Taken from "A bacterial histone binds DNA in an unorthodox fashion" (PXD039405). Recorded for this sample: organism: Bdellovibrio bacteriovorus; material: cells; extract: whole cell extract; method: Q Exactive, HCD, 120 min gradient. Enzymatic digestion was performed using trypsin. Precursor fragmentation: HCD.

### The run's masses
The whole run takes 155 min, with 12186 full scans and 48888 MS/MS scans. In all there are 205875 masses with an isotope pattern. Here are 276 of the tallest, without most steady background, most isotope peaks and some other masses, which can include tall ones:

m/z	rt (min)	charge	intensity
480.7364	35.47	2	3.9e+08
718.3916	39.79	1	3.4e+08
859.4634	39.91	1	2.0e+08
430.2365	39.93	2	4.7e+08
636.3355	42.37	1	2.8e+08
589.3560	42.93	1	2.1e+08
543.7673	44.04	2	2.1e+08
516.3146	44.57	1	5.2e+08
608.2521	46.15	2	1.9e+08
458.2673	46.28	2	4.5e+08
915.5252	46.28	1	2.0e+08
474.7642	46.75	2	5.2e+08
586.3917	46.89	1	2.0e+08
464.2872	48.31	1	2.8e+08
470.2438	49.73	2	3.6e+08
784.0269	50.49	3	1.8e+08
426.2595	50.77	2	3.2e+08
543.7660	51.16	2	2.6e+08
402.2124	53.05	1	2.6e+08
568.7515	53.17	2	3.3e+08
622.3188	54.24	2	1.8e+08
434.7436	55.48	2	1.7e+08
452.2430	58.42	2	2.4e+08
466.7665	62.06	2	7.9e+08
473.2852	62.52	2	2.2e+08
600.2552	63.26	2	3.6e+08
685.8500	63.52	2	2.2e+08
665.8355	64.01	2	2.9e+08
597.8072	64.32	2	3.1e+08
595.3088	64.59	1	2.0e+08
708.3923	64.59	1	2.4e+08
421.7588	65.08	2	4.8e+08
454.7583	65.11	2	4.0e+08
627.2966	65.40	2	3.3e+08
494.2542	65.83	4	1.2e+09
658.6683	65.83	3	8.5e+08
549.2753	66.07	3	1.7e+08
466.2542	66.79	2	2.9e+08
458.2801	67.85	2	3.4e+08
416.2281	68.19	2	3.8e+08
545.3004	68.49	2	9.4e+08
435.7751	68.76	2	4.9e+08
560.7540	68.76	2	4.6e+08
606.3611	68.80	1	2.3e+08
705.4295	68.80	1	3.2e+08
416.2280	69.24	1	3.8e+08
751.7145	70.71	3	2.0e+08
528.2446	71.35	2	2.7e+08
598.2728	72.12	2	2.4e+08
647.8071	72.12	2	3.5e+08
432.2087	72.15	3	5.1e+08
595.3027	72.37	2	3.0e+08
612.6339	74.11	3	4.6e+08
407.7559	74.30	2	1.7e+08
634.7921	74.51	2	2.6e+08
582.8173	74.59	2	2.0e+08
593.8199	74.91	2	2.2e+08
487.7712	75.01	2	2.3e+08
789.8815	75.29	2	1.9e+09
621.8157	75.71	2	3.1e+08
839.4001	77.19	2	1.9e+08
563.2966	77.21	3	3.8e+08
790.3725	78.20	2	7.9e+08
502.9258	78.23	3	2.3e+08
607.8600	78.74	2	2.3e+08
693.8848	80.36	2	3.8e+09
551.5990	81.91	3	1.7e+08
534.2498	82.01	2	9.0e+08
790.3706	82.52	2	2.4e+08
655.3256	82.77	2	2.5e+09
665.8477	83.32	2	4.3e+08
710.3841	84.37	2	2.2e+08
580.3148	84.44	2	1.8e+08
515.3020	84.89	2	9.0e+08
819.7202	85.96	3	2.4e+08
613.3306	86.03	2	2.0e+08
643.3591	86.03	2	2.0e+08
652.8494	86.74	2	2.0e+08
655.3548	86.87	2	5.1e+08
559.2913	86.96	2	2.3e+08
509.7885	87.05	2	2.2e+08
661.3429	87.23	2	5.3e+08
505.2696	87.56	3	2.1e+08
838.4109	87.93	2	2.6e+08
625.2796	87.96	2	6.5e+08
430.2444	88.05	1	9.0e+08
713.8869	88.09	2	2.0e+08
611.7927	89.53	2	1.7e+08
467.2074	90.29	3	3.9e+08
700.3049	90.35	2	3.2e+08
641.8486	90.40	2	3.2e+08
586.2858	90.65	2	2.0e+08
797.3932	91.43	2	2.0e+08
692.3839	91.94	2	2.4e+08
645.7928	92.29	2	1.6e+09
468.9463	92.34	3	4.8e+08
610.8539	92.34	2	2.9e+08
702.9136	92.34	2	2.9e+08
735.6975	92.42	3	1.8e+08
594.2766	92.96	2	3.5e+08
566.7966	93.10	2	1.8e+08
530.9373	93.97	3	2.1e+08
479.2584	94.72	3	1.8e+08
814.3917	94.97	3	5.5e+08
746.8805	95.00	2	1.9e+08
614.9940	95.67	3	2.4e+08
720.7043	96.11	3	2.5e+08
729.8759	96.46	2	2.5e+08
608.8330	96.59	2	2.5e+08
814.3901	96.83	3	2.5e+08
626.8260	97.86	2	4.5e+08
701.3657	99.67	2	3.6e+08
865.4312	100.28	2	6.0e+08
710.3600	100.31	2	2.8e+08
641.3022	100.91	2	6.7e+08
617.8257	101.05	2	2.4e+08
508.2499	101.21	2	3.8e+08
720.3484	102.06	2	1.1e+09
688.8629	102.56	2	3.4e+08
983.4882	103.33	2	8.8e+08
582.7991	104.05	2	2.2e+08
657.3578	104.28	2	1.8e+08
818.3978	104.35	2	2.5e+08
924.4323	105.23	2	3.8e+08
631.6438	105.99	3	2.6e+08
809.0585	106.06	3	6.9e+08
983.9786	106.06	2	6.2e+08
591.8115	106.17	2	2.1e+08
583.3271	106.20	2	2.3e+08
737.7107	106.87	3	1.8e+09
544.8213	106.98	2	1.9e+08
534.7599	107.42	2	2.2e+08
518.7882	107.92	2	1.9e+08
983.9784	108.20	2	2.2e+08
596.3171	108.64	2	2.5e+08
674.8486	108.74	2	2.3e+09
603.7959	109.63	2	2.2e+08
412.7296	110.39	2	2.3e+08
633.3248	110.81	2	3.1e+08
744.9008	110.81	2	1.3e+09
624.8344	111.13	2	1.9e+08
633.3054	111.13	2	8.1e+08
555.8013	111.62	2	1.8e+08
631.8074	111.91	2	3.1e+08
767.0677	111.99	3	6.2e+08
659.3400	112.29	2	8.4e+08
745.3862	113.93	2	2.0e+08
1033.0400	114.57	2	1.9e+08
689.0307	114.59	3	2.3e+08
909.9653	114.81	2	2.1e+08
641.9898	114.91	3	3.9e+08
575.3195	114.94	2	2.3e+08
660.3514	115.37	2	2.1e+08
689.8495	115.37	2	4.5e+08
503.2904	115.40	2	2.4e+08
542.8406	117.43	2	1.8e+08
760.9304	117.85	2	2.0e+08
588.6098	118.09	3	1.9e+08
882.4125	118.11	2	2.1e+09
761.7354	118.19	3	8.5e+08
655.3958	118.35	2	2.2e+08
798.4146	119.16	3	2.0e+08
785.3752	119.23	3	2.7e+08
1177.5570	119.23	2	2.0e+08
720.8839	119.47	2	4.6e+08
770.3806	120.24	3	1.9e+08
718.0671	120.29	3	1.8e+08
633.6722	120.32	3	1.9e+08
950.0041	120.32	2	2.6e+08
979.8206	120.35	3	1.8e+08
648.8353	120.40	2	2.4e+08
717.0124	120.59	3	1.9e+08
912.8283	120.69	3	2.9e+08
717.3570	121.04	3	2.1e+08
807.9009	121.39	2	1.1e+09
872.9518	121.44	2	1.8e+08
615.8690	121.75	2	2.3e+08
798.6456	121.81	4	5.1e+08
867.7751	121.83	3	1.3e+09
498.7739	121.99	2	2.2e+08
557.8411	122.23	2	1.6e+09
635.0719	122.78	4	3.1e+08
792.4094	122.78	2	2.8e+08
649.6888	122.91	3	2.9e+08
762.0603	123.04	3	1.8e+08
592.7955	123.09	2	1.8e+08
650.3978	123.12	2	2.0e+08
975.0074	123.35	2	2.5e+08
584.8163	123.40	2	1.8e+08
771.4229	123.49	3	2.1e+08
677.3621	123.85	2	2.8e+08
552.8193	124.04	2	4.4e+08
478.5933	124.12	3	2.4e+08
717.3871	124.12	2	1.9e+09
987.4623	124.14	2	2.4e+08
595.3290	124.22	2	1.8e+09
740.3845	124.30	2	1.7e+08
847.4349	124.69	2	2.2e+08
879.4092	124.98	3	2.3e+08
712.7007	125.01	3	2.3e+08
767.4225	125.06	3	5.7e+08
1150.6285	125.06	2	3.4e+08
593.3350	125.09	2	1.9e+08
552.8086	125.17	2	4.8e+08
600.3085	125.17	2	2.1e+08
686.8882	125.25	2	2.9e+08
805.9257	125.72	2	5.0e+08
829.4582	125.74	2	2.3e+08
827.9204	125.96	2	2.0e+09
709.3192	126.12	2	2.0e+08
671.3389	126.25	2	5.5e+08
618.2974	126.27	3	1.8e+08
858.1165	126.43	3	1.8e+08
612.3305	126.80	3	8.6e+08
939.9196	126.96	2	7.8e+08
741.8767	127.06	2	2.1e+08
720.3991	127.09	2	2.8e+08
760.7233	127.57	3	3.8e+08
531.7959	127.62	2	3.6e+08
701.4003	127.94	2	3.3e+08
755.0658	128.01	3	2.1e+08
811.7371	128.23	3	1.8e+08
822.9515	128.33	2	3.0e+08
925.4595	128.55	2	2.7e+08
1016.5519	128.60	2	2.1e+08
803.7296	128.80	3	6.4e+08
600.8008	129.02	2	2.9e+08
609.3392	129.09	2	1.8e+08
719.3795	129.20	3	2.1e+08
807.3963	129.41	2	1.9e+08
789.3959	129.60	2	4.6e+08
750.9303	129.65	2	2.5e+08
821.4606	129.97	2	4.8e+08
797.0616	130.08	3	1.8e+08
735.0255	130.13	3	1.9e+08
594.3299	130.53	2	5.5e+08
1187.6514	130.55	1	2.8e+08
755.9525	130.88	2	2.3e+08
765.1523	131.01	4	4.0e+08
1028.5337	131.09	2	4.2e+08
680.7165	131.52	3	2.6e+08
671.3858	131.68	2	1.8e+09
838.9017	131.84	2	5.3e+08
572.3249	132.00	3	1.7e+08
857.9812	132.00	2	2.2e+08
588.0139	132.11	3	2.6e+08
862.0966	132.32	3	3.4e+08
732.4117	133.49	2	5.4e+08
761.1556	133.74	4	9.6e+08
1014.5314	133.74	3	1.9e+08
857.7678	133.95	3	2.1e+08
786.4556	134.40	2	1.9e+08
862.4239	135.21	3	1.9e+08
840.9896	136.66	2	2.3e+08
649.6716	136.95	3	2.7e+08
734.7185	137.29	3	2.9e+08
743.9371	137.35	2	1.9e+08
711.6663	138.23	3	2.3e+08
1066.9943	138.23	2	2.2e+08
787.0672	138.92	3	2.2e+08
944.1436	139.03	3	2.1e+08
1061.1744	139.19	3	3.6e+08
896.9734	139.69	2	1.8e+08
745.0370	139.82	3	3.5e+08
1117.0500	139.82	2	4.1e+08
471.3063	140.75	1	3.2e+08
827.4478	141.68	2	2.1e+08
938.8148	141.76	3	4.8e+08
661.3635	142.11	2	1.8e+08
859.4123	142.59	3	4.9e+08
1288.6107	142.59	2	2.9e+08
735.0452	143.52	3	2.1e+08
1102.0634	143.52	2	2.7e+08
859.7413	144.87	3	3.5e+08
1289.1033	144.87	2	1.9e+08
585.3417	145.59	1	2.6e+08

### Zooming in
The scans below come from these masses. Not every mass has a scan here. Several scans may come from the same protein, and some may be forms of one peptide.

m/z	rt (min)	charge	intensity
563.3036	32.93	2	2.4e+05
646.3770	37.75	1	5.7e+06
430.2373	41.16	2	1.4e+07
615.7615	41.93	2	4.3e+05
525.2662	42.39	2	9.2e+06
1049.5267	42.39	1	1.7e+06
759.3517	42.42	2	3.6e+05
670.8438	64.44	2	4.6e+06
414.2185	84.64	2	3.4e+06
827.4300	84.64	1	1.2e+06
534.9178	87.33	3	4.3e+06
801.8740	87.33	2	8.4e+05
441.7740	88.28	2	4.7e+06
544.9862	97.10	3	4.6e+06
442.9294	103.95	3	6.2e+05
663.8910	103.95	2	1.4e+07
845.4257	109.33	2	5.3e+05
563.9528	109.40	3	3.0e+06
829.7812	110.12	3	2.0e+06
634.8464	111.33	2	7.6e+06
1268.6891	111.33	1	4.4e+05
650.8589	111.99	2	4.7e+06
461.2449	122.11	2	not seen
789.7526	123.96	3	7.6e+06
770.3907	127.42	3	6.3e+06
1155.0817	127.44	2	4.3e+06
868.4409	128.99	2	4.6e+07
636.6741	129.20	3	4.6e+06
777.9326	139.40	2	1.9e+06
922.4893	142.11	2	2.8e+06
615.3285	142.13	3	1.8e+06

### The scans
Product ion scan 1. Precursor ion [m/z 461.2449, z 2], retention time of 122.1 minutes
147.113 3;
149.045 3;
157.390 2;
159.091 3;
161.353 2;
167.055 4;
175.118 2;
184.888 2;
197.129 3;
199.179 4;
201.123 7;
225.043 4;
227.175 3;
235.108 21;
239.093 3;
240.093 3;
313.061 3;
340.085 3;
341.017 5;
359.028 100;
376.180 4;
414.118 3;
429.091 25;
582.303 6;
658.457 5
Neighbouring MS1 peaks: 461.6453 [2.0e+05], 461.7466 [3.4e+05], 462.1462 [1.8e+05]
Marked peaks: none
Top candidate: not identified

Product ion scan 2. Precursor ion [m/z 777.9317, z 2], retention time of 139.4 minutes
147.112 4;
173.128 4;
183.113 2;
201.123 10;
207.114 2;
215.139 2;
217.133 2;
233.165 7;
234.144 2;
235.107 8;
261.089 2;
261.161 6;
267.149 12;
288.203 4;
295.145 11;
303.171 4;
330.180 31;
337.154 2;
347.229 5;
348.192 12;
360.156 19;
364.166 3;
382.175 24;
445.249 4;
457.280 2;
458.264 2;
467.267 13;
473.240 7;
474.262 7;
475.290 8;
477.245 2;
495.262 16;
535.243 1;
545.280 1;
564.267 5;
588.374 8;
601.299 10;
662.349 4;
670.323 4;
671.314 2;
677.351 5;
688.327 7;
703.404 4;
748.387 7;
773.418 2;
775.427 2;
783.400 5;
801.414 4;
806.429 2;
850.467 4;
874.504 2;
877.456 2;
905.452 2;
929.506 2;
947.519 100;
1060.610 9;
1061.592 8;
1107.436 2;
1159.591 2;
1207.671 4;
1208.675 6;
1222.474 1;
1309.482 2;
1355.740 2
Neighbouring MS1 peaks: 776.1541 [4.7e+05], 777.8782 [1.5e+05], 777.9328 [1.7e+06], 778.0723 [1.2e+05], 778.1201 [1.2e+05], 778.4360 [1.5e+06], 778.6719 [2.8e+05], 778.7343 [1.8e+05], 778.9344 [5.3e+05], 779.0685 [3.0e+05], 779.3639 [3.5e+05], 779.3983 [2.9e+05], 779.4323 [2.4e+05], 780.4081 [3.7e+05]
Marked peaks:
147.112 y1 +K
347.229 y3 +SL
475.290 y4 +Q
588.374 y5 +I
703.404 y6 +D
850.467 y7 +F
947.519 y8 +P
474.262 y8^2
1060.610 y9 +I
1207.671 y10 +F
201.123 b2 +IS
348.192 b3 +F
495.262 b4 +F
457.280 y4-H2O
458.264 y4-NH3
929.506 y8-H2O
183.113 b2-H2O
330.180 b3-H2O
477.245 b4-H2O
173.128 a2
467.267 a4
207.114 internal SF-CO
233.165 internal FI-CO
235.107 internal SF
261.161 internal FI
267.149 internal FF-CO
295.145 internal FF
360.156 internal PFD
364.166 internal SFF-H2O
382.175 internal SFF
473.240 internal IPFD
601.299 internal PFDIQ
688.327 internal PFDIQS
1208.675 y10+i
Top candidate: ISFFIPFDIQSLK
Posterior probability: 99%
Could also be: none
Protein: Ribosomal RNA large subunit methyltransferase H (rlmH, Q6MGS7)

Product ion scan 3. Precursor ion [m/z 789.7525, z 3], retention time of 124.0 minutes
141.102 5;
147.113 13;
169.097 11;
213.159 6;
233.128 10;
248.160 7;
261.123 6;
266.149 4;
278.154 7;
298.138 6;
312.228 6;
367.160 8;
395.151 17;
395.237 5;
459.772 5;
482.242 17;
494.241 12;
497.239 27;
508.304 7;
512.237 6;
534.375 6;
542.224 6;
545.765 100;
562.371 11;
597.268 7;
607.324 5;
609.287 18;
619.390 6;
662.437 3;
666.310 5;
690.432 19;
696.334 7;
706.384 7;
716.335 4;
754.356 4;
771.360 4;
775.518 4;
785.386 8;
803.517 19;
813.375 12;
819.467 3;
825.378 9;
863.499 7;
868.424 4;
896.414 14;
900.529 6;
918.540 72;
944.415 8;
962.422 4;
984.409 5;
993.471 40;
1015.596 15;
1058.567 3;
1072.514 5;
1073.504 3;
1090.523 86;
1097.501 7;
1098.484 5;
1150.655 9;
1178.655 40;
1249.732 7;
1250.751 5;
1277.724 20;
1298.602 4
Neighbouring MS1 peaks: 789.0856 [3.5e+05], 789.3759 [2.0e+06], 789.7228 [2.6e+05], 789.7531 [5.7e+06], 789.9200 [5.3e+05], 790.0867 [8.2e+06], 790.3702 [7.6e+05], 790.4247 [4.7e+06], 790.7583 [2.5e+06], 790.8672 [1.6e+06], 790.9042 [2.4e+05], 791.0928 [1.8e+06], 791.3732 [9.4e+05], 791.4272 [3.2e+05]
Marked peaks:
147.113 y1 +K
278.154 y2 +M
482.242 y4 +GF
597.268 y5 +D
696.334 y6 +V
825.378 y7 +E
896.414 y8 +A
993.471 y9 +P
497.239 y9^2
1090.523 y10 +P
545.765 y10^2
213.159 b2 +VL
312.228 b3 +V
562.371 b5 +LH
619.390 b6 +G
690.432 b7 +A
803.517 b8 +I
918.540 b9 +D
459.772 b9^2
1015.596 b10 +P
508.304 b10^2
1178.655 b11 +Y
1277.724 b12 +V
261.123 y2-NH3
1072.514 y10-H2O
1073.504 y10-NH3
900.529 b9-H2O
534.375 a5
662.437 a7
775.518 a8
1150.655 a11
1249.732 a12
141.102 internal PA-CO
169.097 internal PA
266.149 internal PPA
298.138 internal PAE
512.237 internal PAEVD
609.287 internal PPAEVD
Top candidate: VLVLHGAIDPYVPPAEVDGFMK
Posterior probability: 99%
Could also be: none
Protein: Dienelactone hydrolase family protein (Bd0982, Q6MP81)

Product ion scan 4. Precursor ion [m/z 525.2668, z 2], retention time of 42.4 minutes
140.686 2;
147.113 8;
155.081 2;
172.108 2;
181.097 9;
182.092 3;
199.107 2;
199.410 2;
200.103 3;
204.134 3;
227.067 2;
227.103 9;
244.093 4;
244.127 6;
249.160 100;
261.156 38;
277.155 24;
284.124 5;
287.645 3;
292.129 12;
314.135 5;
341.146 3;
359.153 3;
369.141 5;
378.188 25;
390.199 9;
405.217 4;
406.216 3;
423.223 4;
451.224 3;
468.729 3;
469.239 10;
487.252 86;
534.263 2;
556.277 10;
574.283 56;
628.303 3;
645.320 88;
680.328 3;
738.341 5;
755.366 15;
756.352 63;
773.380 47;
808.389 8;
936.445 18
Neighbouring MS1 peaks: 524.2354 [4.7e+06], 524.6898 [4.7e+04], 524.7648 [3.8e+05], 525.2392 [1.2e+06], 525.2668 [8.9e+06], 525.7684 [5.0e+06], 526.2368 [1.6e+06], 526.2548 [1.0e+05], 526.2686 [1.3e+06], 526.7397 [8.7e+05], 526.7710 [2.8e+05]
Marked peaks:
147.113 y1 +K
204.134 y2 +G
261.156 y3 +G
390.199 y4 +E
487.252 y5 +P
244.127 y5^2
574.283 y6 +S
287.645 y6^2
645.320 y7 +A
773.380 y8 +Q
936.445 y9 +Y
468.729 y9^2
277.155 b2 +LY
405.217 b3 +Q
469.239 y5-H2O
556.277 y6-H2O
755.366 y8-H2O
756.352 y8-NH3
378.188 y8-H2O^2
249.160 a2
172.108 internal QA-CO
199.107 internal PE-CO
200.103 internal QA
227.103 internal PE
244.093 internal EGG
284.124 internal PEG
292.129 internal YQ
314.135 internal SPE
341.146 internal PEGG
Top candidate: LYQASPEGGK
Posterior probability: 99%
Could also be: none
Protein: Putative outer membrane protein (Bd3059, Q6MIT9)

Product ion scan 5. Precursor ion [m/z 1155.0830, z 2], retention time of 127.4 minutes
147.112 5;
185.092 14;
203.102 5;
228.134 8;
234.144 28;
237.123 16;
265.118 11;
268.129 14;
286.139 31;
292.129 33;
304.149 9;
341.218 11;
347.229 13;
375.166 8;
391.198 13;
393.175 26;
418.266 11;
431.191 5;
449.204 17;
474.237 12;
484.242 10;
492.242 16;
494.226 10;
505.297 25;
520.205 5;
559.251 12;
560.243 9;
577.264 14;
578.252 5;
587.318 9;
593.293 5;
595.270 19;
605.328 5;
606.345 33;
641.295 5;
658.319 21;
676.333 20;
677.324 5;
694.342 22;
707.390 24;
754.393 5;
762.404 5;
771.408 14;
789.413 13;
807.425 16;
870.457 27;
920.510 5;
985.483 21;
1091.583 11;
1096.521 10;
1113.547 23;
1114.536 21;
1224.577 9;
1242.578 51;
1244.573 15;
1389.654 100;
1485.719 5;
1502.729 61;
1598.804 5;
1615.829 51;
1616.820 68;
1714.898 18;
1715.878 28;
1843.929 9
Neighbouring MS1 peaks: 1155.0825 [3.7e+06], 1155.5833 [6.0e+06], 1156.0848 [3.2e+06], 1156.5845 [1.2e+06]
Marked peaks:
147.112 y1 +K
234.144 y2 +S
347.229 y3 +I
418.266 y4 +A
505.297 y5 +S
606.345 y6 +T
707.390 y7 +T
870.457 y8 +Y
985.483 y9 +D
1113.547 y10 +Q
1242.578 y11 +E
1389.654 y12 +F
1502.729 y13 +L
1615.829 y14 +L
1714.898 y15 +V
203.102 b2 +TT
304.149 b3 +T
595.270 b5 +YQ
694.342 b6 +V
807.425 b7 +L
920.510 b8 +L
1096.521 y10-NH3
1224.577 y11-H2O
1485.719 y13-NH3
1598.804 y14-NH3
185.092 b2-H2O
286.139 b3-H2O
449.204 b4-H2O
577.264 b5-H2O
578.252 b5-NH3
676.333 b6-H2O
677.324 b6-NH3
789.413 b7-H2O
228.134 internal QV
237.123 internal TY-CO
265.118 internal TY
292.129 internal YQ
341.218 internal QVL
375.166 internal TYQ-H2O
391.198 internal YQV
393.175 internal TYQ
492.242 internal TYQV
494.226 internal TTYQ
520.205 internal FEQD
1616.820 y14+i
Top candidate: TTTYQVLLFEQDYTTSAISK
Posterior probability: 99%
Could also be: none
Protein: Putative outer membrane protein (Bd3059, Q6MIT9)

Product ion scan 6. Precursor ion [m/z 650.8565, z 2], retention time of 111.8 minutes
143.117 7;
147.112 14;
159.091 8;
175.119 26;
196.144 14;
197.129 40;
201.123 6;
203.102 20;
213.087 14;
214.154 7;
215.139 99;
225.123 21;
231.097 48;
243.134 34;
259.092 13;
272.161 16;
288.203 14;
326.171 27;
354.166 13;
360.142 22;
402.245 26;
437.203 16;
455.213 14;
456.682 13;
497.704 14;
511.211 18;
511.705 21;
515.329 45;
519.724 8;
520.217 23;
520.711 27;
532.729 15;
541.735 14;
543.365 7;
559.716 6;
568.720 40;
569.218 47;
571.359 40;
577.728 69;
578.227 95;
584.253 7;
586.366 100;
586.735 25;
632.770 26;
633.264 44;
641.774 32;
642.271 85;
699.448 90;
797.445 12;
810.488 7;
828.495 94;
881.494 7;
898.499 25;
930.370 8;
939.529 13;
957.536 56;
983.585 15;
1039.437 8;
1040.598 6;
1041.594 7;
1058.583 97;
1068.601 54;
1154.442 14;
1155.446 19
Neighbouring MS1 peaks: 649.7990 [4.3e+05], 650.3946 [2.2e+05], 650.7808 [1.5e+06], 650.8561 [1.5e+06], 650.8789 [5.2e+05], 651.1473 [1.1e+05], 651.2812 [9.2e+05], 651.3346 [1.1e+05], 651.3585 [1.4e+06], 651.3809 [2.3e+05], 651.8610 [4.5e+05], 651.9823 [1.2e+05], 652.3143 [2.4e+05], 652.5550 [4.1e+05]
Marked peaks:
175.119 y1 +R
288.203 y2 +I
402.245 y3 +N
515.329 y4 +L
586.366 y5 +A
699.448 y6 +L
828.495 y7 +E
957.536 y8 +E
1058.583 y9 +T
243.134 b2 +EI
810.488 y7-H2O
939.529 y8-H2O
225.123 b2-H2O
326.171 b3-H2O
455.213 b4-H2O
584.253 b5-H2O
215.139 a2
203.102 internal TE-CO
213.087 internal TE-H2O
231.097 internal TE
259.092 internal EE
360.142 internal TEE
Top candidate: EITEELALNIR
Posterior probability: 99%
Could also be: none
Protein: 8-oxo-dGTP diphosphatase (mutT, Q6ML06)

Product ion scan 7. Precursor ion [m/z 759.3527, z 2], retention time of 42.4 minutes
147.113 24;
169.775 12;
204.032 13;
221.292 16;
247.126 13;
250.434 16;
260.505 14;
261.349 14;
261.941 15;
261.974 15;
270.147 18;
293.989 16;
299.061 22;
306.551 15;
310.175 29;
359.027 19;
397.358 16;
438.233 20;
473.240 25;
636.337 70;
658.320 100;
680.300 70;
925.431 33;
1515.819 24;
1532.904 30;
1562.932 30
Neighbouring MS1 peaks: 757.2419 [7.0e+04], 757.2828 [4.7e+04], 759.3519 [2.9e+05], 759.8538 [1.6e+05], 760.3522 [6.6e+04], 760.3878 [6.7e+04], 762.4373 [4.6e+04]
Marked peaks: none
Top candidate: unidentified

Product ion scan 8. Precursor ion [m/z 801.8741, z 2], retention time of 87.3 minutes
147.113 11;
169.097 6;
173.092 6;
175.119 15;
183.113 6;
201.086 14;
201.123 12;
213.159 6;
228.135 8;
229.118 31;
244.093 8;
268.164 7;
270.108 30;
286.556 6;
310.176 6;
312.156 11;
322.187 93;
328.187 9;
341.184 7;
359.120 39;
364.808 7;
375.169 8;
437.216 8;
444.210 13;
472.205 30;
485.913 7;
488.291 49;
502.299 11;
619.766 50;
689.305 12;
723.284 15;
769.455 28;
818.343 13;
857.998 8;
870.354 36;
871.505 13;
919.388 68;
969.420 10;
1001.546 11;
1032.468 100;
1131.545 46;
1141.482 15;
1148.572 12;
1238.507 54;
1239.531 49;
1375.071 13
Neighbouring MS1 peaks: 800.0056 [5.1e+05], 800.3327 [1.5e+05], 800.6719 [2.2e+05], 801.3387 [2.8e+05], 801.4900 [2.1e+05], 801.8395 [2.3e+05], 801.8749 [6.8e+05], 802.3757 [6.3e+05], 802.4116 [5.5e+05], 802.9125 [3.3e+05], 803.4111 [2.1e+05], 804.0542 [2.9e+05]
Marked peaks:
175.119 y1 +R
322.187 y2 +F
437.216 y3 +D
689.305 y5 +HD
818.343 y6 +E
919.388 y7 +T
1032.468 y8 +L
1131.545 y9 +V
244.093 b3 +GGE
359.120 b4 +D
472.205 b5 +L
444.210 a5
213.159 internal LV
Top candidate: GGEDLVLTEHDDFR
Posterior probability: 99%
Could also be: none
Protein: 8-oxo-dGTP diphosphatase (mutT, Q6ML06)
Further peaks fit a co-eluting peptide: EVVQM[+15.9949]MTPAVVAANK [z=2] - y1 147.113, b2 229.118, b3 328.187, y5 502.299, y8 769.455, y10 1001.546

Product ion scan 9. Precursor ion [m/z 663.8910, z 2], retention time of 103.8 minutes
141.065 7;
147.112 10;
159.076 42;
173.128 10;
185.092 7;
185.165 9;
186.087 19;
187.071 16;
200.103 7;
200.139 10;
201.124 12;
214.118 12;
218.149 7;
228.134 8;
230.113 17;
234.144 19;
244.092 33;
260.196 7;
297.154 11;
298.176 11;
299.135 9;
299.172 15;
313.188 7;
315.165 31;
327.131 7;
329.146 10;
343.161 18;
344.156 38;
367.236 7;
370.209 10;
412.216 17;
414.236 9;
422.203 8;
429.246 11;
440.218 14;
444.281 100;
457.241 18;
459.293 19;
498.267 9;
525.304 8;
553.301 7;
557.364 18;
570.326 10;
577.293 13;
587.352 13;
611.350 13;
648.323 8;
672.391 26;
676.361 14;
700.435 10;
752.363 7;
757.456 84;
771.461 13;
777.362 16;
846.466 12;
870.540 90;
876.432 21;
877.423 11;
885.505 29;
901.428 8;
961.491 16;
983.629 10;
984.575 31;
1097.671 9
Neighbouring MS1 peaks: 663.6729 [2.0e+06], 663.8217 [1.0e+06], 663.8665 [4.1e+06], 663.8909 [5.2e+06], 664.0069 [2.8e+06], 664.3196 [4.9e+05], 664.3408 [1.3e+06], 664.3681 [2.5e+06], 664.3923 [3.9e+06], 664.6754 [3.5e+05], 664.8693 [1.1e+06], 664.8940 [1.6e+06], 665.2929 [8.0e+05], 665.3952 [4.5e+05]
Marked peaks:
147.112 y1 +K
260.196 y2 +I
459.293 y4 +AQ
587.352 y5 +Q
700.435 y6 +L
757.456 y7 +G
870.540 y8 +L
983.629 y9 +I
1097.671 y10 +N
159.076 b2 +SA
230.113 b3 +A
344.156 b4 +N
457.241 b5 +I
570.326 b6 +L
141.065 b2-H2O
327.131 b4-NH3
440.218 b5-NH3
553.301 b6-NH3
429.246 a5
299.172 internal ANI
313.188 internal LQA
370.209 internal AANI
Top candidate: SAANILGLQAQIK
Posterior probability: 99%
Could also be: none
Protein: Putative outer membrane protein (Bd3059, Q6MIT9)
Further peaks fit a co-eluting peptide: LVNESASEALVVESDEVAK [z=3] - y2 218.149, y6 648.323, y7 777.362, y8 876.432, b9 901.428

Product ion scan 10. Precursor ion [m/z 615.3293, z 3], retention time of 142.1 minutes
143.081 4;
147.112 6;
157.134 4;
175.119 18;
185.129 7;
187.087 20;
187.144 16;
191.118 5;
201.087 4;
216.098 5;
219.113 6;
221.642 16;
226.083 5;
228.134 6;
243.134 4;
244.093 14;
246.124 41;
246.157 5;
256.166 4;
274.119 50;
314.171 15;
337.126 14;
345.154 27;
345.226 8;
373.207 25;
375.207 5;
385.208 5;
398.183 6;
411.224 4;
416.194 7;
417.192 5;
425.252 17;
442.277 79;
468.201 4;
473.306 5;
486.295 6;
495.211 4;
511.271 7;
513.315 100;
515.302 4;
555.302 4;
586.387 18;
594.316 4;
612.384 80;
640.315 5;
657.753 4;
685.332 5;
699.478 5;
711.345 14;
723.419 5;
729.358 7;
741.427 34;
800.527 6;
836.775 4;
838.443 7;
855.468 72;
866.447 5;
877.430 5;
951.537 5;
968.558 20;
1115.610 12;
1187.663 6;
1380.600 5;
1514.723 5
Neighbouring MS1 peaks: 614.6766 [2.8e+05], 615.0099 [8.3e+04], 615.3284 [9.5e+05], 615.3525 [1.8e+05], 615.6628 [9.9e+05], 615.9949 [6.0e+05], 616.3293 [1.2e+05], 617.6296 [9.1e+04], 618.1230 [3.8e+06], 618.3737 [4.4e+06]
Marked peaks:
175.119 y1 +R
246.157 y2 +A
345.226 y3 +V
442.277 y4 +P
221.642 y4^2
513.315 y5 +A
612.384 y6 +V
741.427 y7 +E
855.468 y8 +N
968.558 y9 +L
1115.610 y10 +F
274.119 b2 +SW
345.154 b3 +A
416.194 b4 +A
729.358 b7 +LEA
425.252 y4-NH3
723.419 y7-H2O
838.443 y8-NH3
951.537 y9-NH3
398.183 b4-H2O
511.271 b5-H2O
640.315 b6-H2O
711.345 b7-H2O
246.124 a2
143.081 internal AA
157.134 internal AL-CO
185.129 internal AL
191.118 internal AF-CO
201.087 internal EA
216.098 internal NE-CO
219.113 internal AF
226.083 internal NE-H2O
228.134 internal LN
243.134 internal LE
244.093 internal NE
256.166 internal AAL
314.171 internal ALE
385.208 internal AALE
Top candidate: SWAALEAFLNEVAPVAR
Posterior probability: 99%
Could also be: none
Protein: Dienelactone hydrolase family protein (Bd0982, Q6MP81)

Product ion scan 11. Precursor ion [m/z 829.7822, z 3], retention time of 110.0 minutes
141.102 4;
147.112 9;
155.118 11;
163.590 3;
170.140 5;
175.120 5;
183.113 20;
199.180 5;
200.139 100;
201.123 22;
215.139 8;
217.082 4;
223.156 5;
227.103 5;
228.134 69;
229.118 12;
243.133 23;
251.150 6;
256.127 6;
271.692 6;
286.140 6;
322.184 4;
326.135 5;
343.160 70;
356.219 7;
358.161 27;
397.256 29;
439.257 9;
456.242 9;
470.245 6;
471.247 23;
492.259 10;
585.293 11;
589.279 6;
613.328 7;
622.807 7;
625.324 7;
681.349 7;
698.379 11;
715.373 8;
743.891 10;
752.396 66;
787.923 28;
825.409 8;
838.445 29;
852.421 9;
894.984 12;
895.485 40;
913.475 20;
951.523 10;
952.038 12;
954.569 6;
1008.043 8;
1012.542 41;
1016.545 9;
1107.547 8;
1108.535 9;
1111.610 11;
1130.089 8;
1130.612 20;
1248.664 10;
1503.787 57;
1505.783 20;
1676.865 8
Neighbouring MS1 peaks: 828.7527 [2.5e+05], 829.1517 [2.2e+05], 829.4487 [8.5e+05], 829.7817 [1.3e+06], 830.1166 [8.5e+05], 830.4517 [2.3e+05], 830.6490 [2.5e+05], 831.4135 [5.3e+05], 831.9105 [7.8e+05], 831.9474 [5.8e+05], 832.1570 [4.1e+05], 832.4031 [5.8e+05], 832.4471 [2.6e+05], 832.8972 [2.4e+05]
Marked peaks:
147.112 y1 +K
397.256 y3 +HI
613.328 y5 +TD
913.475 y8 +AQT
1012.542 y9 +V
1111.610 y10 +V
1248.664 y11 +H
1503.787 y14 +PGT
752.396 y14^2
787.923 y15^2 +A
838.445 y16^2 +T
894.984 y17^2 +I
951.523 y18^2 +L
1130.089 y21^2 +DIE
228.134 b2 +NI
343.160 b3 +D
456.242 b4 +I
585.293 b5 +E
698.379 b6 +L
825.409 y7-NH3
743.891 y14-NH3^2
326.135 b3-NH3
681.349 b6-NH3
895.485 b8-NH3
200.139 a2
201.123 internal ID-CO
215.139 internal IT
217.082 internal TD
223.156 internal HI-CO
229.118 internal ID
243.133 internal IE
251.150 internal HI
256.127 internal PGT
356.219 internal IEL
358.161 internal DIE
471.247 internal IDIE
492.259 internal PGTHV
Top candidate: NIDIELITAPGTHVVAQTTDHIK picked at isotope +1
Posterior probability: 99%
Could also be: none
Protein: YbbR-like domain-containing protein (Bd1930, Q6MLS5)

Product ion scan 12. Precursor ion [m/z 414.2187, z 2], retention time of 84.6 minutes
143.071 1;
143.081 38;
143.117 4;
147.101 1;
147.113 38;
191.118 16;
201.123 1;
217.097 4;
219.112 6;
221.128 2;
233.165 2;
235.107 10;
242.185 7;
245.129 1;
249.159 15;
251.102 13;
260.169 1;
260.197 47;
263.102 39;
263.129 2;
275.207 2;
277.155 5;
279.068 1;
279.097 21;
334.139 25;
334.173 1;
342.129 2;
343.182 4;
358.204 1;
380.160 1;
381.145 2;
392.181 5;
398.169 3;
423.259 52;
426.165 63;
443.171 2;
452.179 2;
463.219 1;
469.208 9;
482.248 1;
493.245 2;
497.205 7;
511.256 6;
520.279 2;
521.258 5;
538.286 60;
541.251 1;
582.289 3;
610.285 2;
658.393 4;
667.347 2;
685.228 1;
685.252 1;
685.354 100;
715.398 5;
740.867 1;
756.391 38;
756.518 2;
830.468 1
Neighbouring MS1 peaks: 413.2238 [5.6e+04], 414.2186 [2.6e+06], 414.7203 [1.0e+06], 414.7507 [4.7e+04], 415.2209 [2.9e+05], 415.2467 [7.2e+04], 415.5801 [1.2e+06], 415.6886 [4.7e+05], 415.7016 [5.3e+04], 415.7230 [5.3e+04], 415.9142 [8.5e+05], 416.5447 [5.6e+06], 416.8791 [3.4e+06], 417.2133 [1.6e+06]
Marked peaks:
147.113 y1 +K
260.197 y2 +L
423.259 y3 +Y
538.286 y4 +D
685.354 y5 +F
343.182 y5^2
756.391 y6 +A
143.081 b2 +AA
242.185 y2-H2O
520.279 y4-H2O
521.258 y4-NH3
667.347 y5-H2O
334.173 y5-H2O^2
191.118 internal AF-CO
219.112 internal AF
235.107 internal FD-CO
249.159 internal YL-CO
251.102 internal DY-CO
263.102 internal FD
277.155 internal YL
279.097 internal DY
334.139 internal AFD
392.181 internal DYL
426.165 internal FDY
497.205 internal AFDY
Top candidate: AAFDYLK
Posterior probability: 99%
Could also be: none
Protein: Dienelactone hydrolase family protein (Bd0982, Q6MP81)

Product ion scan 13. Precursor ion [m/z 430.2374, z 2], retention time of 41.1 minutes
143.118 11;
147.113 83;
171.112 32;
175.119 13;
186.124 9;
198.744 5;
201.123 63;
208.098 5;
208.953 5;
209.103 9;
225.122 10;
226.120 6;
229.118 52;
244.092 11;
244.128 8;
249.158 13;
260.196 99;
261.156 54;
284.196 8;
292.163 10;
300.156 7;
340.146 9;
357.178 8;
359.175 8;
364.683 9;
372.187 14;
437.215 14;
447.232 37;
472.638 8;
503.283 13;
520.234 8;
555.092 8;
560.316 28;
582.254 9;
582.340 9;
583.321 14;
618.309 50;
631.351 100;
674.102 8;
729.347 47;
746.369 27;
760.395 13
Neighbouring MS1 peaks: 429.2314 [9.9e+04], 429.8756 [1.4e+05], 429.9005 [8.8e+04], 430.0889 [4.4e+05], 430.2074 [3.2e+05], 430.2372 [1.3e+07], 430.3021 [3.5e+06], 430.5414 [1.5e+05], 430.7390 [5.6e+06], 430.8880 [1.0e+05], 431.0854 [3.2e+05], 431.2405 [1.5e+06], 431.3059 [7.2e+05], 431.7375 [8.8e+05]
Marked peaks:
147.113 y1 +K
447.232 y3 +NW
560.316 y4 +L
631.351 y5 +A
746.369 y6 +D
229.118 b2 +LD
300.156 b3 +A
729.347 y6-NH3
364.683 y6-H2O^2
201.123 a2
Top candidate: LDALNWK
Posterior probability: 65%
Could also be: VEALANSR [10%]
Protein: Isomerase (AZI86_11245, A0A150WM39), if the peptide is right

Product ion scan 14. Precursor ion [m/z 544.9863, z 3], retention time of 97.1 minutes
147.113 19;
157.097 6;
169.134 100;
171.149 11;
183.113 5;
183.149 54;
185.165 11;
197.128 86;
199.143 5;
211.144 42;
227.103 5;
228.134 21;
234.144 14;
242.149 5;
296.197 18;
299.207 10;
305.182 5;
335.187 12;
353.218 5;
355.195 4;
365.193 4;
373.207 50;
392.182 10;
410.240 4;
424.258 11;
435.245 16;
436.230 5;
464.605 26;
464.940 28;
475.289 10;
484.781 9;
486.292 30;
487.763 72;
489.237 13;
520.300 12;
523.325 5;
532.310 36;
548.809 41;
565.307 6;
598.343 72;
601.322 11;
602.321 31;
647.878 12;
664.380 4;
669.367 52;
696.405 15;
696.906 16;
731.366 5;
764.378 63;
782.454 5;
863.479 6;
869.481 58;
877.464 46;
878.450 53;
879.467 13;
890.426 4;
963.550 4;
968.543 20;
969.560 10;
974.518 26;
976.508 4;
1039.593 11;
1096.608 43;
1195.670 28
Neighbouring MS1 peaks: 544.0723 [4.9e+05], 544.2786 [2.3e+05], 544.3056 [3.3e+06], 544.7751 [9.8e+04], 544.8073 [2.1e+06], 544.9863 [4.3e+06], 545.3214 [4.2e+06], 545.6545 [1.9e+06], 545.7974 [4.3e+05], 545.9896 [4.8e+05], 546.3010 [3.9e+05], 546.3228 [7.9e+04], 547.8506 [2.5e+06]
Marked peaks:
147.113 y1 +K
234.144 y2 +S
305.182 y3 +A
475.289 y5 +GL
532.310 y6 +G
669.367 y7 +H
335.187 y7^2
782.454 y8 +I
869.481 y9 +S
435.245 y9^2
968.543 y10 +V
484.781 y10^2
1039.593 y11 +A
520.300 y11^2
1096.608 y12 +G
548.809 y12^2
1195.670 y13 +V
598.343 y13^2
647.878 y14^2 +V
696.405 y15^2 +P
464.605 y15^3
242.149 b3 +AGL
228.134 internal VGA
296.197 internal PVV
353.218 internal PVVG
365.193 internal IHGG
424.258 internal PVVGA
523.325 internal PVVGAV
464.940 y15^3+i
696.906 y15^2+i
Top candidate: AGLPVVGAVSIHGGLASK
Posterior probability: 99%
Could also be: none
Protein: Dienelactone hydrolase family protein (Bd0982, Q6MP81)
Further peaks fit a co-eluting peptide: LPLYDLPEK [z=2] - b2 211.144, y3 373.207, y4 486.292, y5 601.322, b5 602.321, y6 764.378, y7 877.464, y8 974.518

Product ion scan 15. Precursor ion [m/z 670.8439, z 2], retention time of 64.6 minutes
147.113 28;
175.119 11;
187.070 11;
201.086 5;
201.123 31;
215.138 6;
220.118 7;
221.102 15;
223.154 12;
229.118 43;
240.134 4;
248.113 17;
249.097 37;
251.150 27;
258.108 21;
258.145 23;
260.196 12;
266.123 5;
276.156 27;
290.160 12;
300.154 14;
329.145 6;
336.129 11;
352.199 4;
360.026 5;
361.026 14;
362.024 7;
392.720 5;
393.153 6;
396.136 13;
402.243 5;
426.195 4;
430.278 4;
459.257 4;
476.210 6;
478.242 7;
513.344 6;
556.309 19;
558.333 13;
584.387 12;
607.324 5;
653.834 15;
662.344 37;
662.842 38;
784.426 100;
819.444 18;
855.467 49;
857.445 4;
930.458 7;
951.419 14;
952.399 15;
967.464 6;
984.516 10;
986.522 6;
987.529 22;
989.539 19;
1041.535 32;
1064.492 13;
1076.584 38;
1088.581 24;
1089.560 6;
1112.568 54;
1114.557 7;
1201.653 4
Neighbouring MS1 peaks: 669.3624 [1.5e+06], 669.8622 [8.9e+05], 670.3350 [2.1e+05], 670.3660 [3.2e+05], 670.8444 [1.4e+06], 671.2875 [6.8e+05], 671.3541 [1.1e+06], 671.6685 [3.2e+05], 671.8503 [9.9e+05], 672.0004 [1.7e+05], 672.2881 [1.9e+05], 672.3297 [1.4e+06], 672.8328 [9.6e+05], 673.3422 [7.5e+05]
Marked peaks:
175.119 y1 +R
430.278 y4 +ALA
558.333 y5 +Q
784.426 y7 +PE
392.720 y7^2
855.467 y8 +A
984.516 y9 +E
1041.535 y10 +G
1112.568 y11 +A
229.118 b2 +VE
300.154 b3 +A
201.123 a2
258.108 internal EAG
329.145 internal EQA
426.195 internal APEQ
Top candidate: VEAGEAPEQALAR
Posterior probability: 99%
Could also be: none
Protein: 8-oxo-dGTP diphosphatase (mutT, Q6ML06)

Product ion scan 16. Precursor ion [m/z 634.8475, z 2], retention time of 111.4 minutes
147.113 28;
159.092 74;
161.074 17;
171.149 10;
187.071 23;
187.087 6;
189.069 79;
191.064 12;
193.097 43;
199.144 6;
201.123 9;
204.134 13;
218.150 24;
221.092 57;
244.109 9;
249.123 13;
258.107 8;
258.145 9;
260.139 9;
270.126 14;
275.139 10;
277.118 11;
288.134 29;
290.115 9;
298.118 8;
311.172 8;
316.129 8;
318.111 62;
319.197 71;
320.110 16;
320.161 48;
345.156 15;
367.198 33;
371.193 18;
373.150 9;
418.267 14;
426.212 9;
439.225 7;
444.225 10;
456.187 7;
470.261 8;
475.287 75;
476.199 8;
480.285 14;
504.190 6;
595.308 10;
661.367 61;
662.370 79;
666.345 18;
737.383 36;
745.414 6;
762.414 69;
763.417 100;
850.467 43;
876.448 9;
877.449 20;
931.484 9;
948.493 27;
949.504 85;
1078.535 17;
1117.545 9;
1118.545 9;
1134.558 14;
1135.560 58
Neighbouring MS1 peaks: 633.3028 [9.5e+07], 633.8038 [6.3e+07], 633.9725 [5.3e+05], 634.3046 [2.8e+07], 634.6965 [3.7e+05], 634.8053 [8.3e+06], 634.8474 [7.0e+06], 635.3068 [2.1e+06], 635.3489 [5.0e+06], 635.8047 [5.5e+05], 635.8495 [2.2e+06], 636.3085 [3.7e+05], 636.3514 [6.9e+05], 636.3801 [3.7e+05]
Marked peaks:
147.113 y1 +K
204.134 y2 +G
367.198 y3 +Y
480.285 y4 +I
595.308 y5 +D
666.345 y6 +A
737.383 y7 +A
850.467 y8 +L
221.092 b2 +GY
320.161 b3 +V
193.097 a2
258.107 internal AAD
371.193 internal LAAD
Top candidate: GYVVLAADIYGK
Posterior probability: 99%
Could also be: none
Protein: Dienelactone hydrolase family protein (Bd0982, Q6MP81)
Further peaks fit a co-eluting peptide: MGEWTWGVTAK [z=2] - b2 189.069, y2 218.150, b3 318.111, y3 319.197, y4 418.267, y5 475.287, b4 504.190, y6 661.367, y7 762.414, y8 948.493, y10 1134.558

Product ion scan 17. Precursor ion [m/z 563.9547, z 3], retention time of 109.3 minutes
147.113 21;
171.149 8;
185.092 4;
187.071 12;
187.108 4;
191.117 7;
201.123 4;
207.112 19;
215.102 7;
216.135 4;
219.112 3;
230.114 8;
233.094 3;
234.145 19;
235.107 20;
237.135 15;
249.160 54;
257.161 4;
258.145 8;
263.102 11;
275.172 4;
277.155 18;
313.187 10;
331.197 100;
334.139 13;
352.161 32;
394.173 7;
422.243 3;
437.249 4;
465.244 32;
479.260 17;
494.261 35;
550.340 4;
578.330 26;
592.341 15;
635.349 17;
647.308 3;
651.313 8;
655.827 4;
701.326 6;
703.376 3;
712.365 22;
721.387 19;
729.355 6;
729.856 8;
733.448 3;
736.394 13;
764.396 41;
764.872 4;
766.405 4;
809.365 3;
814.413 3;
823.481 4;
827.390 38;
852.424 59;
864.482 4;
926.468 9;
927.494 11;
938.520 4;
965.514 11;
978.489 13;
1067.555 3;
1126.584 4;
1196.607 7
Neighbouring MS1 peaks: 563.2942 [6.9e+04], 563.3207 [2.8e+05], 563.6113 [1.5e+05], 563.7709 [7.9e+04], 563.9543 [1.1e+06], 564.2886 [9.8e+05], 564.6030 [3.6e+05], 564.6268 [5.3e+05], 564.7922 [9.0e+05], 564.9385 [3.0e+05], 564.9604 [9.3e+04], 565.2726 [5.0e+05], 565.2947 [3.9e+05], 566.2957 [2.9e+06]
Marked peaks:
147.113 y1 +K
234.145 y2 +S
331.197 y3 +P
494.261 y4 +Y
712.365 y6 +FA
827.390 y7 +D
926.468 y8 +V
237.135 b2 +VH
352.161 b3 +D
465.244 b4 +L
578.330 b5 +I
635.349 b6 +G
764.396 b7 +E
978.489 b9 +VD
216.135 y2-H2O
313.187 y3-H2O
437.249 a4
736.394 a7
185.092 internal PS
187.071 internal GE
187.108 internal VD-CO
191.117 internal FA-CO
207.112 internal AY-CO
215.102 internal VD
219.112 internal FA
235.107 internal AY
263.102 internal DF
334.139 internal DFA
479.260 internal HDLI
Top candidate: VHDLIGEVDFAYPSK
Posterior probability: 99%
Could also be: none
Protein: 8-oxo-dGTP diphosphatase (mutT, Q6ML06)

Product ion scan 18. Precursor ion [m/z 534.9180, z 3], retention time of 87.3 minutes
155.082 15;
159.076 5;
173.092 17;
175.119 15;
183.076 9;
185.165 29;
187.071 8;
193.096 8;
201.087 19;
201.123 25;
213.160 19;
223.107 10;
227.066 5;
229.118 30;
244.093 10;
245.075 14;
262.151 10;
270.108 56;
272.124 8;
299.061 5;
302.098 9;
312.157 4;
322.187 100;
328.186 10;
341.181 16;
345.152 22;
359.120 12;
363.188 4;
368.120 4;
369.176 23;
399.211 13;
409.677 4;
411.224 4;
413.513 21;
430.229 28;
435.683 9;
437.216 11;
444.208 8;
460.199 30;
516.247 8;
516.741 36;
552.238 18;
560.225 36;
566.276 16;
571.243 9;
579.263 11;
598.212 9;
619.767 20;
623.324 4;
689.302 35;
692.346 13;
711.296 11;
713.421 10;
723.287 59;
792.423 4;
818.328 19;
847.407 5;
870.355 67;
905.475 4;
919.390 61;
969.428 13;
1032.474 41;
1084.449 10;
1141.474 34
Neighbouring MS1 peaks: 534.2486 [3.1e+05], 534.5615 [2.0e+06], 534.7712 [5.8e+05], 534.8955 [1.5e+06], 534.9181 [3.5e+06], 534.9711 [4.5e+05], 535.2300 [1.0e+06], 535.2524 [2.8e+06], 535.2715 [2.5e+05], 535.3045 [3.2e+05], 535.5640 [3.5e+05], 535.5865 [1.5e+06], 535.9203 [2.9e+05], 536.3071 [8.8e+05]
Same neutral mass as scan 8, at another charge and at about the same time. The peaks in common include scan 8's b3, b4, y1, y2, y3, y5, y7 and y8.
Marked peaks:
175.119 y1 +R
322.187 y2 +F
437.216 y3 +D
552.238 y4 +D
689.302 y5 +H
345.152 y5^2
409.677 y6^2 +E
919.390 y7 +T
460.199 y7^2
1032.474 y8 +L
516.741 y8^2
566.276 y9^2 +V
244.093 b3 +GGE
359.120 b4 +D
302.098 internal GED
328.186 internal DLV
368.120 internal HDD
Top candidate: GGEDLVLTEHDDFR
Posterior probability: 99%
Could also be: none
Protein: 8-oxo-dGTP diphosphatase (mutT, Q6ML06)

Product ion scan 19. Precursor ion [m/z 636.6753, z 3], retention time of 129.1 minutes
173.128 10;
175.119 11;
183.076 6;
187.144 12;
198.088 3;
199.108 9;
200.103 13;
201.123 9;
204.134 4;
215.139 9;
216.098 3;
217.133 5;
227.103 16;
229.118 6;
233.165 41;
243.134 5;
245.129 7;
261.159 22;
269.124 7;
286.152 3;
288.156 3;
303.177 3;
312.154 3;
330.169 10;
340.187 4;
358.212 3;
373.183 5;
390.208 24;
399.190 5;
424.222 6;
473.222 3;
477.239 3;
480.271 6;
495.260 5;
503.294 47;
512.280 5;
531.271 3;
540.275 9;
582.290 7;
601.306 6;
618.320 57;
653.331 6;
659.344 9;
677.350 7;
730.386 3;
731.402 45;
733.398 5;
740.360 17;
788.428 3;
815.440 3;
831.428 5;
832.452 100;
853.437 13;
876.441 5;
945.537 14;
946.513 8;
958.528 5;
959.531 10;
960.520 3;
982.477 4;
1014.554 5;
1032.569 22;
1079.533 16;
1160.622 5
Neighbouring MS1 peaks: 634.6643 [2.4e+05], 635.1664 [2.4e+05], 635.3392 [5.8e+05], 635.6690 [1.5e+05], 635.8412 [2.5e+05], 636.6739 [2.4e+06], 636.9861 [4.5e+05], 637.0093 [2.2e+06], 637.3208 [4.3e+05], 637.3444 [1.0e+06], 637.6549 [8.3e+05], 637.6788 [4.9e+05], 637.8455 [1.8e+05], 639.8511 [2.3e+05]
Marked peaks:
175.119 y1 +R
303.177 y2 +Q
503.294 y4 +IS
618.320 y5 +D
731.402 y6 +L
832.452 y7 +T
945.537 y8 +I
1032.569 y9 +S
1160.622 y10 +Q
261.159 b2 +FL
477.239 b4 +ES
677.350 b6 +SL
876.441 b8 +AQ
286.152 y2-NH3
373.183 y3-NH3
1014.554 y9-H2O
659.344 b6-H2O
233.165 a2
173.128 internal SL-CO
187.144 internal IT-CO
198.088 internal QS-H2O
200.103 internal AQ
201.123 internal SL
215.139 internal IT
216.098 internal QS
229.118 internal LD
243.134 internal LE
288.156 internal SSL
Top candidate: FLESSLAQSITLDISQR
Posterior probability: 99%
Could also be: none
Protein: YbbR-like domain-containing protein (Bd1930, Q6MLS5)

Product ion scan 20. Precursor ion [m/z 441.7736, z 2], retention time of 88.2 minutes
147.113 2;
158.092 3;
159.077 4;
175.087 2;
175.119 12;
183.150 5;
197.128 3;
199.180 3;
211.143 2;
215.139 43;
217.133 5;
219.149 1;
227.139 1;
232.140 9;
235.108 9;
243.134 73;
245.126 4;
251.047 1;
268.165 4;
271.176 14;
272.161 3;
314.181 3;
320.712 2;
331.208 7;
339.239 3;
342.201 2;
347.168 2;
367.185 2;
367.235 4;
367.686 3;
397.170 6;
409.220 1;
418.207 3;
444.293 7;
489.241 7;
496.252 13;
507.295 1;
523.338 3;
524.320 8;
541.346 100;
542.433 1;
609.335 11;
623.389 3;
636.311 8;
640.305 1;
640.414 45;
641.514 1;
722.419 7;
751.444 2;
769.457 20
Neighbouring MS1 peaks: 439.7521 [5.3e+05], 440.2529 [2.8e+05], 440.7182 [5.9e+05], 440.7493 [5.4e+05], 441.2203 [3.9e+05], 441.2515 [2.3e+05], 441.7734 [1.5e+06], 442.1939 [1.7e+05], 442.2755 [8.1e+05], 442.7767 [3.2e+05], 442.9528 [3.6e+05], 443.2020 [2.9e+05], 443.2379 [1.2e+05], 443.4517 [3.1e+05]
Marked peaks:
175.119 y1 +R
331.208 y3 +GV
444.293 y4 +L
541.346 y5 +P
271.176 y5^2
640.414 y6 +V
320.712 y6^2
769.457 y7 +E
243.134 b2 +IE
342.201 b3 +V
158.092 y1-NH3
314.181 y3-NH3
524.320 y5-NH3
623.389 y6-NH3
751.444 y7-H2O
215.139 a2
183.150 internal PL-CO
197.128 internal VP
211.143 internal PL
268.165 internal PLG
367.235 internal VPLG
Top candidate: IEVPLGVR
Posterior probability: 99%
Could also be: none
Protein: YbbR-like domain-containing protein (Bd1930, Q6MLS5)

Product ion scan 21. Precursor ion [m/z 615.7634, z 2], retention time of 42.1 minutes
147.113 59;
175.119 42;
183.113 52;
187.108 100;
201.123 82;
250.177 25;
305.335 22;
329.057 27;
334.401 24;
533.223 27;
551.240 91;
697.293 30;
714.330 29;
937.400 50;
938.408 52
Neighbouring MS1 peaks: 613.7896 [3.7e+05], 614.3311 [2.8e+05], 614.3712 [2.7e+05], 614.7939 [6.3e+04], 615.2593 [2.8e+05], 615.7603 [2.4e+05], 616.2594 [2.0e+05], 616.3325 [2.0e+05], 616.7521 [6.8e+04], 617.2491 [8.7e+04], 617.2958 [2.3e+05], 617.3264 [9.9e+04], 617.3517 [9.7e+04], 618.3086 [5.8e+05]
Marked peaks: none
Top candidate: unassigned

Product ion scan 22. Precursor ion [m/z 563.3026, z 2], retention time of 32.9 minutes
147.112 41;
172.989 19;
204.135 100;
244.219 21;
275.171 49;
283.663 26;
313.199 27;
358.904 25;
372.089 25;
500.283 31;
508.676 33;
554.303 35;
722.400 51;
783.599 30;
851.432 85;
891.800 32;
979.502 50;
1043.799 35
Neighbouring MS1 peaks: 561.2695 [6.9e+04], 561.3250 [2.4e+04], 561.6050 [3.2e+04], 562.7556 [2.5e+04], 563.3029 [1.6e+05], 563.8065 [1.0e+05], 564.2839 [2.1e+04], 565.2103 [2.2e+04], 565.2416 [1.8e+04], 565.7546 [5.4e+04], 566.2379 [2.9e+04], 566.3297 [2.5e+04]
Marked peaks:
147.112 y1 +K
204.135 y2 +G
275.171 y3 +A
313.199 b3 +GVR
554.303 b6 +PGS
722.400 b8 +PA
851.432 b9 +E
979.502 b11 +AG
Top candidate: GVRPGSPAEAGK
Posterior probability: 99%
Could also be: none
Protein: Dienelactone hydrolase family protein (Bd0982, Q6MP81)

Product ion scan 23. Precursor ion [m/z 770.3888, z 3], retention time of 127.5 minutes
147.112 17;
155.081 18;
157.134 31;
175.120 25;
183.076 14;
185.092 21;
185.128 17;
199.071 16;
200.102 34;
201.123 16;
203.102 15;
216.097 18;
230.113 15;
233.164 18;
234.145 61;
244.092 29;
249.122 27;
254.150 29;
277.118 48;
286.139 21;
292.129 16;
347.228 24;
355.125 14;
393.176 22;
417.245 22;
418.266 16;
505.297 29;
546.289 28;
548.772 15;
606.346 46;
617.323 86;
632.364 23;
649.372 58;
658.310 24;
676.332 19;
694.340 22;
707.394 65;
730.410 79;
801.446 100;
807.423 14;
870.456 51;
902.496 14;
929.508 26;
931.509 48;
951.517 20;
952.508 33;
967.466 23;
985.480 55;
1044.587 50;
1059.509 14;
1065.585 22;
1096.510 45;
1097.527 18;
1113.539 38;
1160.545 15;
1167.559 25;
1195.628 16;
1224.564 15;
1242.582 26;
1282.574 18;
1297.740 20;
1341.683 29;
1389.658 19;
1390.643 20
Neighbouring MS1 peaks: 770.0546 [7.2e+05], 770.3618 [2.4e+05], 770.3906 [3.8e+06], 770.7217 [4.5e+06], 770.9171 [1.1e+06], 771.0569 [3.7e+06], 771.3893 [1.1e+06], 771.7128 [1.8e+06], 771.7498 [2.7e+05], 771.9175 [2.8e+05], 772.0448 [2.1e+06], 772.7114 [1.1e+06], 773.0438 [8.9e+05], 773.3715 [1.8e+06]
The same neutral mass as scan 5, in a different charge state and at about the same time. Shared peaks include scan 5's y5, y6, y7, y8, y9, y10, y11 and y12.
Marked peaks:
147.112 y1 +K
234.145 y2 +S
347.228 y3 +I
418.266 y4 +A
505.297 y5 +S
606.346 y6 +T
707.394 y7 +T
870.456 y8 +Y
985.480 y9 +D
1113.539 y10 +Q
1242.582 y11 +E
1389.658 y12 +F
203.102 b2 +TT
694.340 b6
807.423 b7 +L
201.123 y4-NH3^2
967.466 y9-H2O
1096.510 y10-NH3
1224.564 y11-H2O
185.092 b2-H2O
286.139 b3-H2O
676.332 b6-H2O
902.496 b8-H2O
393.176 internal TYQ
Top candidate: TTTYQVLLFEQDYTTSAISK
Posterior probability: 99%
Could also be: none
Protein: Putative outer membrane protein (Bd3059, Q6MIT9)
Further peaks fit a co-eluting peptide: AIYFHSTFEADTQAIAELER [z=3] - y1 175.120, b2 185.128, y3 417.245, y4 546.289, y5 617.323, y6 730.410, y7 801.446, y8 929.508, b11 1282.574

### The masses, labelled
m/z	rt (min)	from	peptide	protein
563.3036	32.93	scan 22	GVRPGSPAEAGK	Dienelactone hydrolase family protein (Q6MP81)
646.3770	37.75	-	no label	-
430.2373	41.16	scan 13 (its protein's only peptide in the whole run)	LDALNWK (uncertain)	Isomerase (A0A150WM39), if the peptide is right (rests on one peptide)
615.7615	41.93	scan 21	no label	-
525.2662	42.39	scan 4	LYQASPEGGK	Putative outer membrane protein (Q6MIT9)
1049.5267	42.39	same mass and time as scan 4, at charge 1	LYQASPEGGK	Putative outer membrane protein (Q6MIT9)
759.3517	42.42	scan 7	no label	-
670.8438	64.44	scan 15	VEAGEAPEQALAR	mutT
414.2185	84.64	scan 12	AAFDYLK	Dienelactone hydrolase family protein (Q6MP81)
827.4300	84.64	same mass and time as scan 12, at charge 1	AAFDYLK	Dienelactone hydrolase family protein (Q6MP81)
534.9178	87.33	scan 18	GGEDLVLTEHDDFR	mutT
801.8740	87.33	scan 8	GGEDLVLTEHDDFR	mutT
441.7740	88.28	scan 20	IEVPLGVR	YbbR-like domain-containing protein (Q6MLS5)
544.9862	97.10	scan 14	AGLPVVGAVSIHGGLASK	Dienelactone hydrolase family protein (Q6MP81)
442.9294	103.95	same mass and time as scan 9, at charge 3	SAANILGLQAQIK	Putative outer membrane protein (Q6MIT9)
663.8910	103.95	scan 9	SAANILGLQAQIK	Putative outer membrane protein (Q6MIT9)
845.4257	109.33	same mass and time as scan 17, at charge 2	VHDLIGEVDFAYPSK	mutT
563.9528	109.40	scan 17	VHDLIGEVDFAYPSK	mutT
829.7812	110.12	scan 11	NIDIELITAPGTHVVAQTTDHIK picked at isotope +1	YbbR-like domain-containing protein (Q6MLS5)
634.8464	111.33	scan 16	GYVVLAADIYGK	Dienelactone hydrolase family protein (Q6MP81)
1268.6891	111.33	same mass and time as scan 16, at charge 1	GYVVLAADIYGK	Dienelactone hydrolase family protein (Q6MP81)
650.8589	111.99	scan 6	EITEELALNIR	mutT
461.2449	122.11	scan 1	no label	-
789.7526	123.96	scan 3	VLVLHGAIDPYVPPAEVDGFMK	Dienelactone hydrolase family protein (Q6MP81)
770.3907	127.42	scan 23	TTTYQVLLFEQDYTTSAISK	Putative outer membrane protein (Q6MIT9)
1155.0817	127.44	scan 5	TTTYQVLLFEQDYTTSAISK	Putative outer membrane protein (Q6MIT9)
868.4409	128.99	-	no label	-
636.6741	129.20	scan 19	FLESSLAQSITLDISQR	YbbR-like domain-containing protein (Q6MLS5)
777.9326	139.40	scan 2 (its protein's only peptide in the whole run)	ISFFIPFDIQSLK	rlmH (rests on one peptide)
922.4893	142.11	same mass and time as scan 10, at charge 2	SWAALEAFLNEVAPVAR	Dienelactone hydrolase family protein (Q6MP81)
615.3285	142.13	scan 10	SWAALEAFLNEVAPVAR	Dienelactone hydrolase family protein (Q6MP81)

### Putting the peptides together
- Scans 3, 10, 12, 14, 16 and 22: 6 peptides of Dienelactone hydrolase family protein (Bd0982, Q6MP81). These scans cover residues 77-100, 118-124, 152-169, 181-202 and 246-262 of its 262 residues.
- Scans 4, 5, 9 and 23: 3 peptides of Putative outer membrane protein (Bd3059, Q6MIT9). These scans cover residues 465-484 and 487-509 of its 509 residues.
- Scans 6, 8, 15, 17 and 18: 4 peptides of 8-oxo-dGTP diphosphatase (mutT, Q6ML06). These scans cover residues 45-83 and 96-109 of its 139 residues.
- Scans 11, 19 and 20: 3 peptides of YbbR-like domain-containing protein (Bd1930, Q6MLS5). These scans cover residues 41-63, 76-92 and 106-113 of its 140 residues.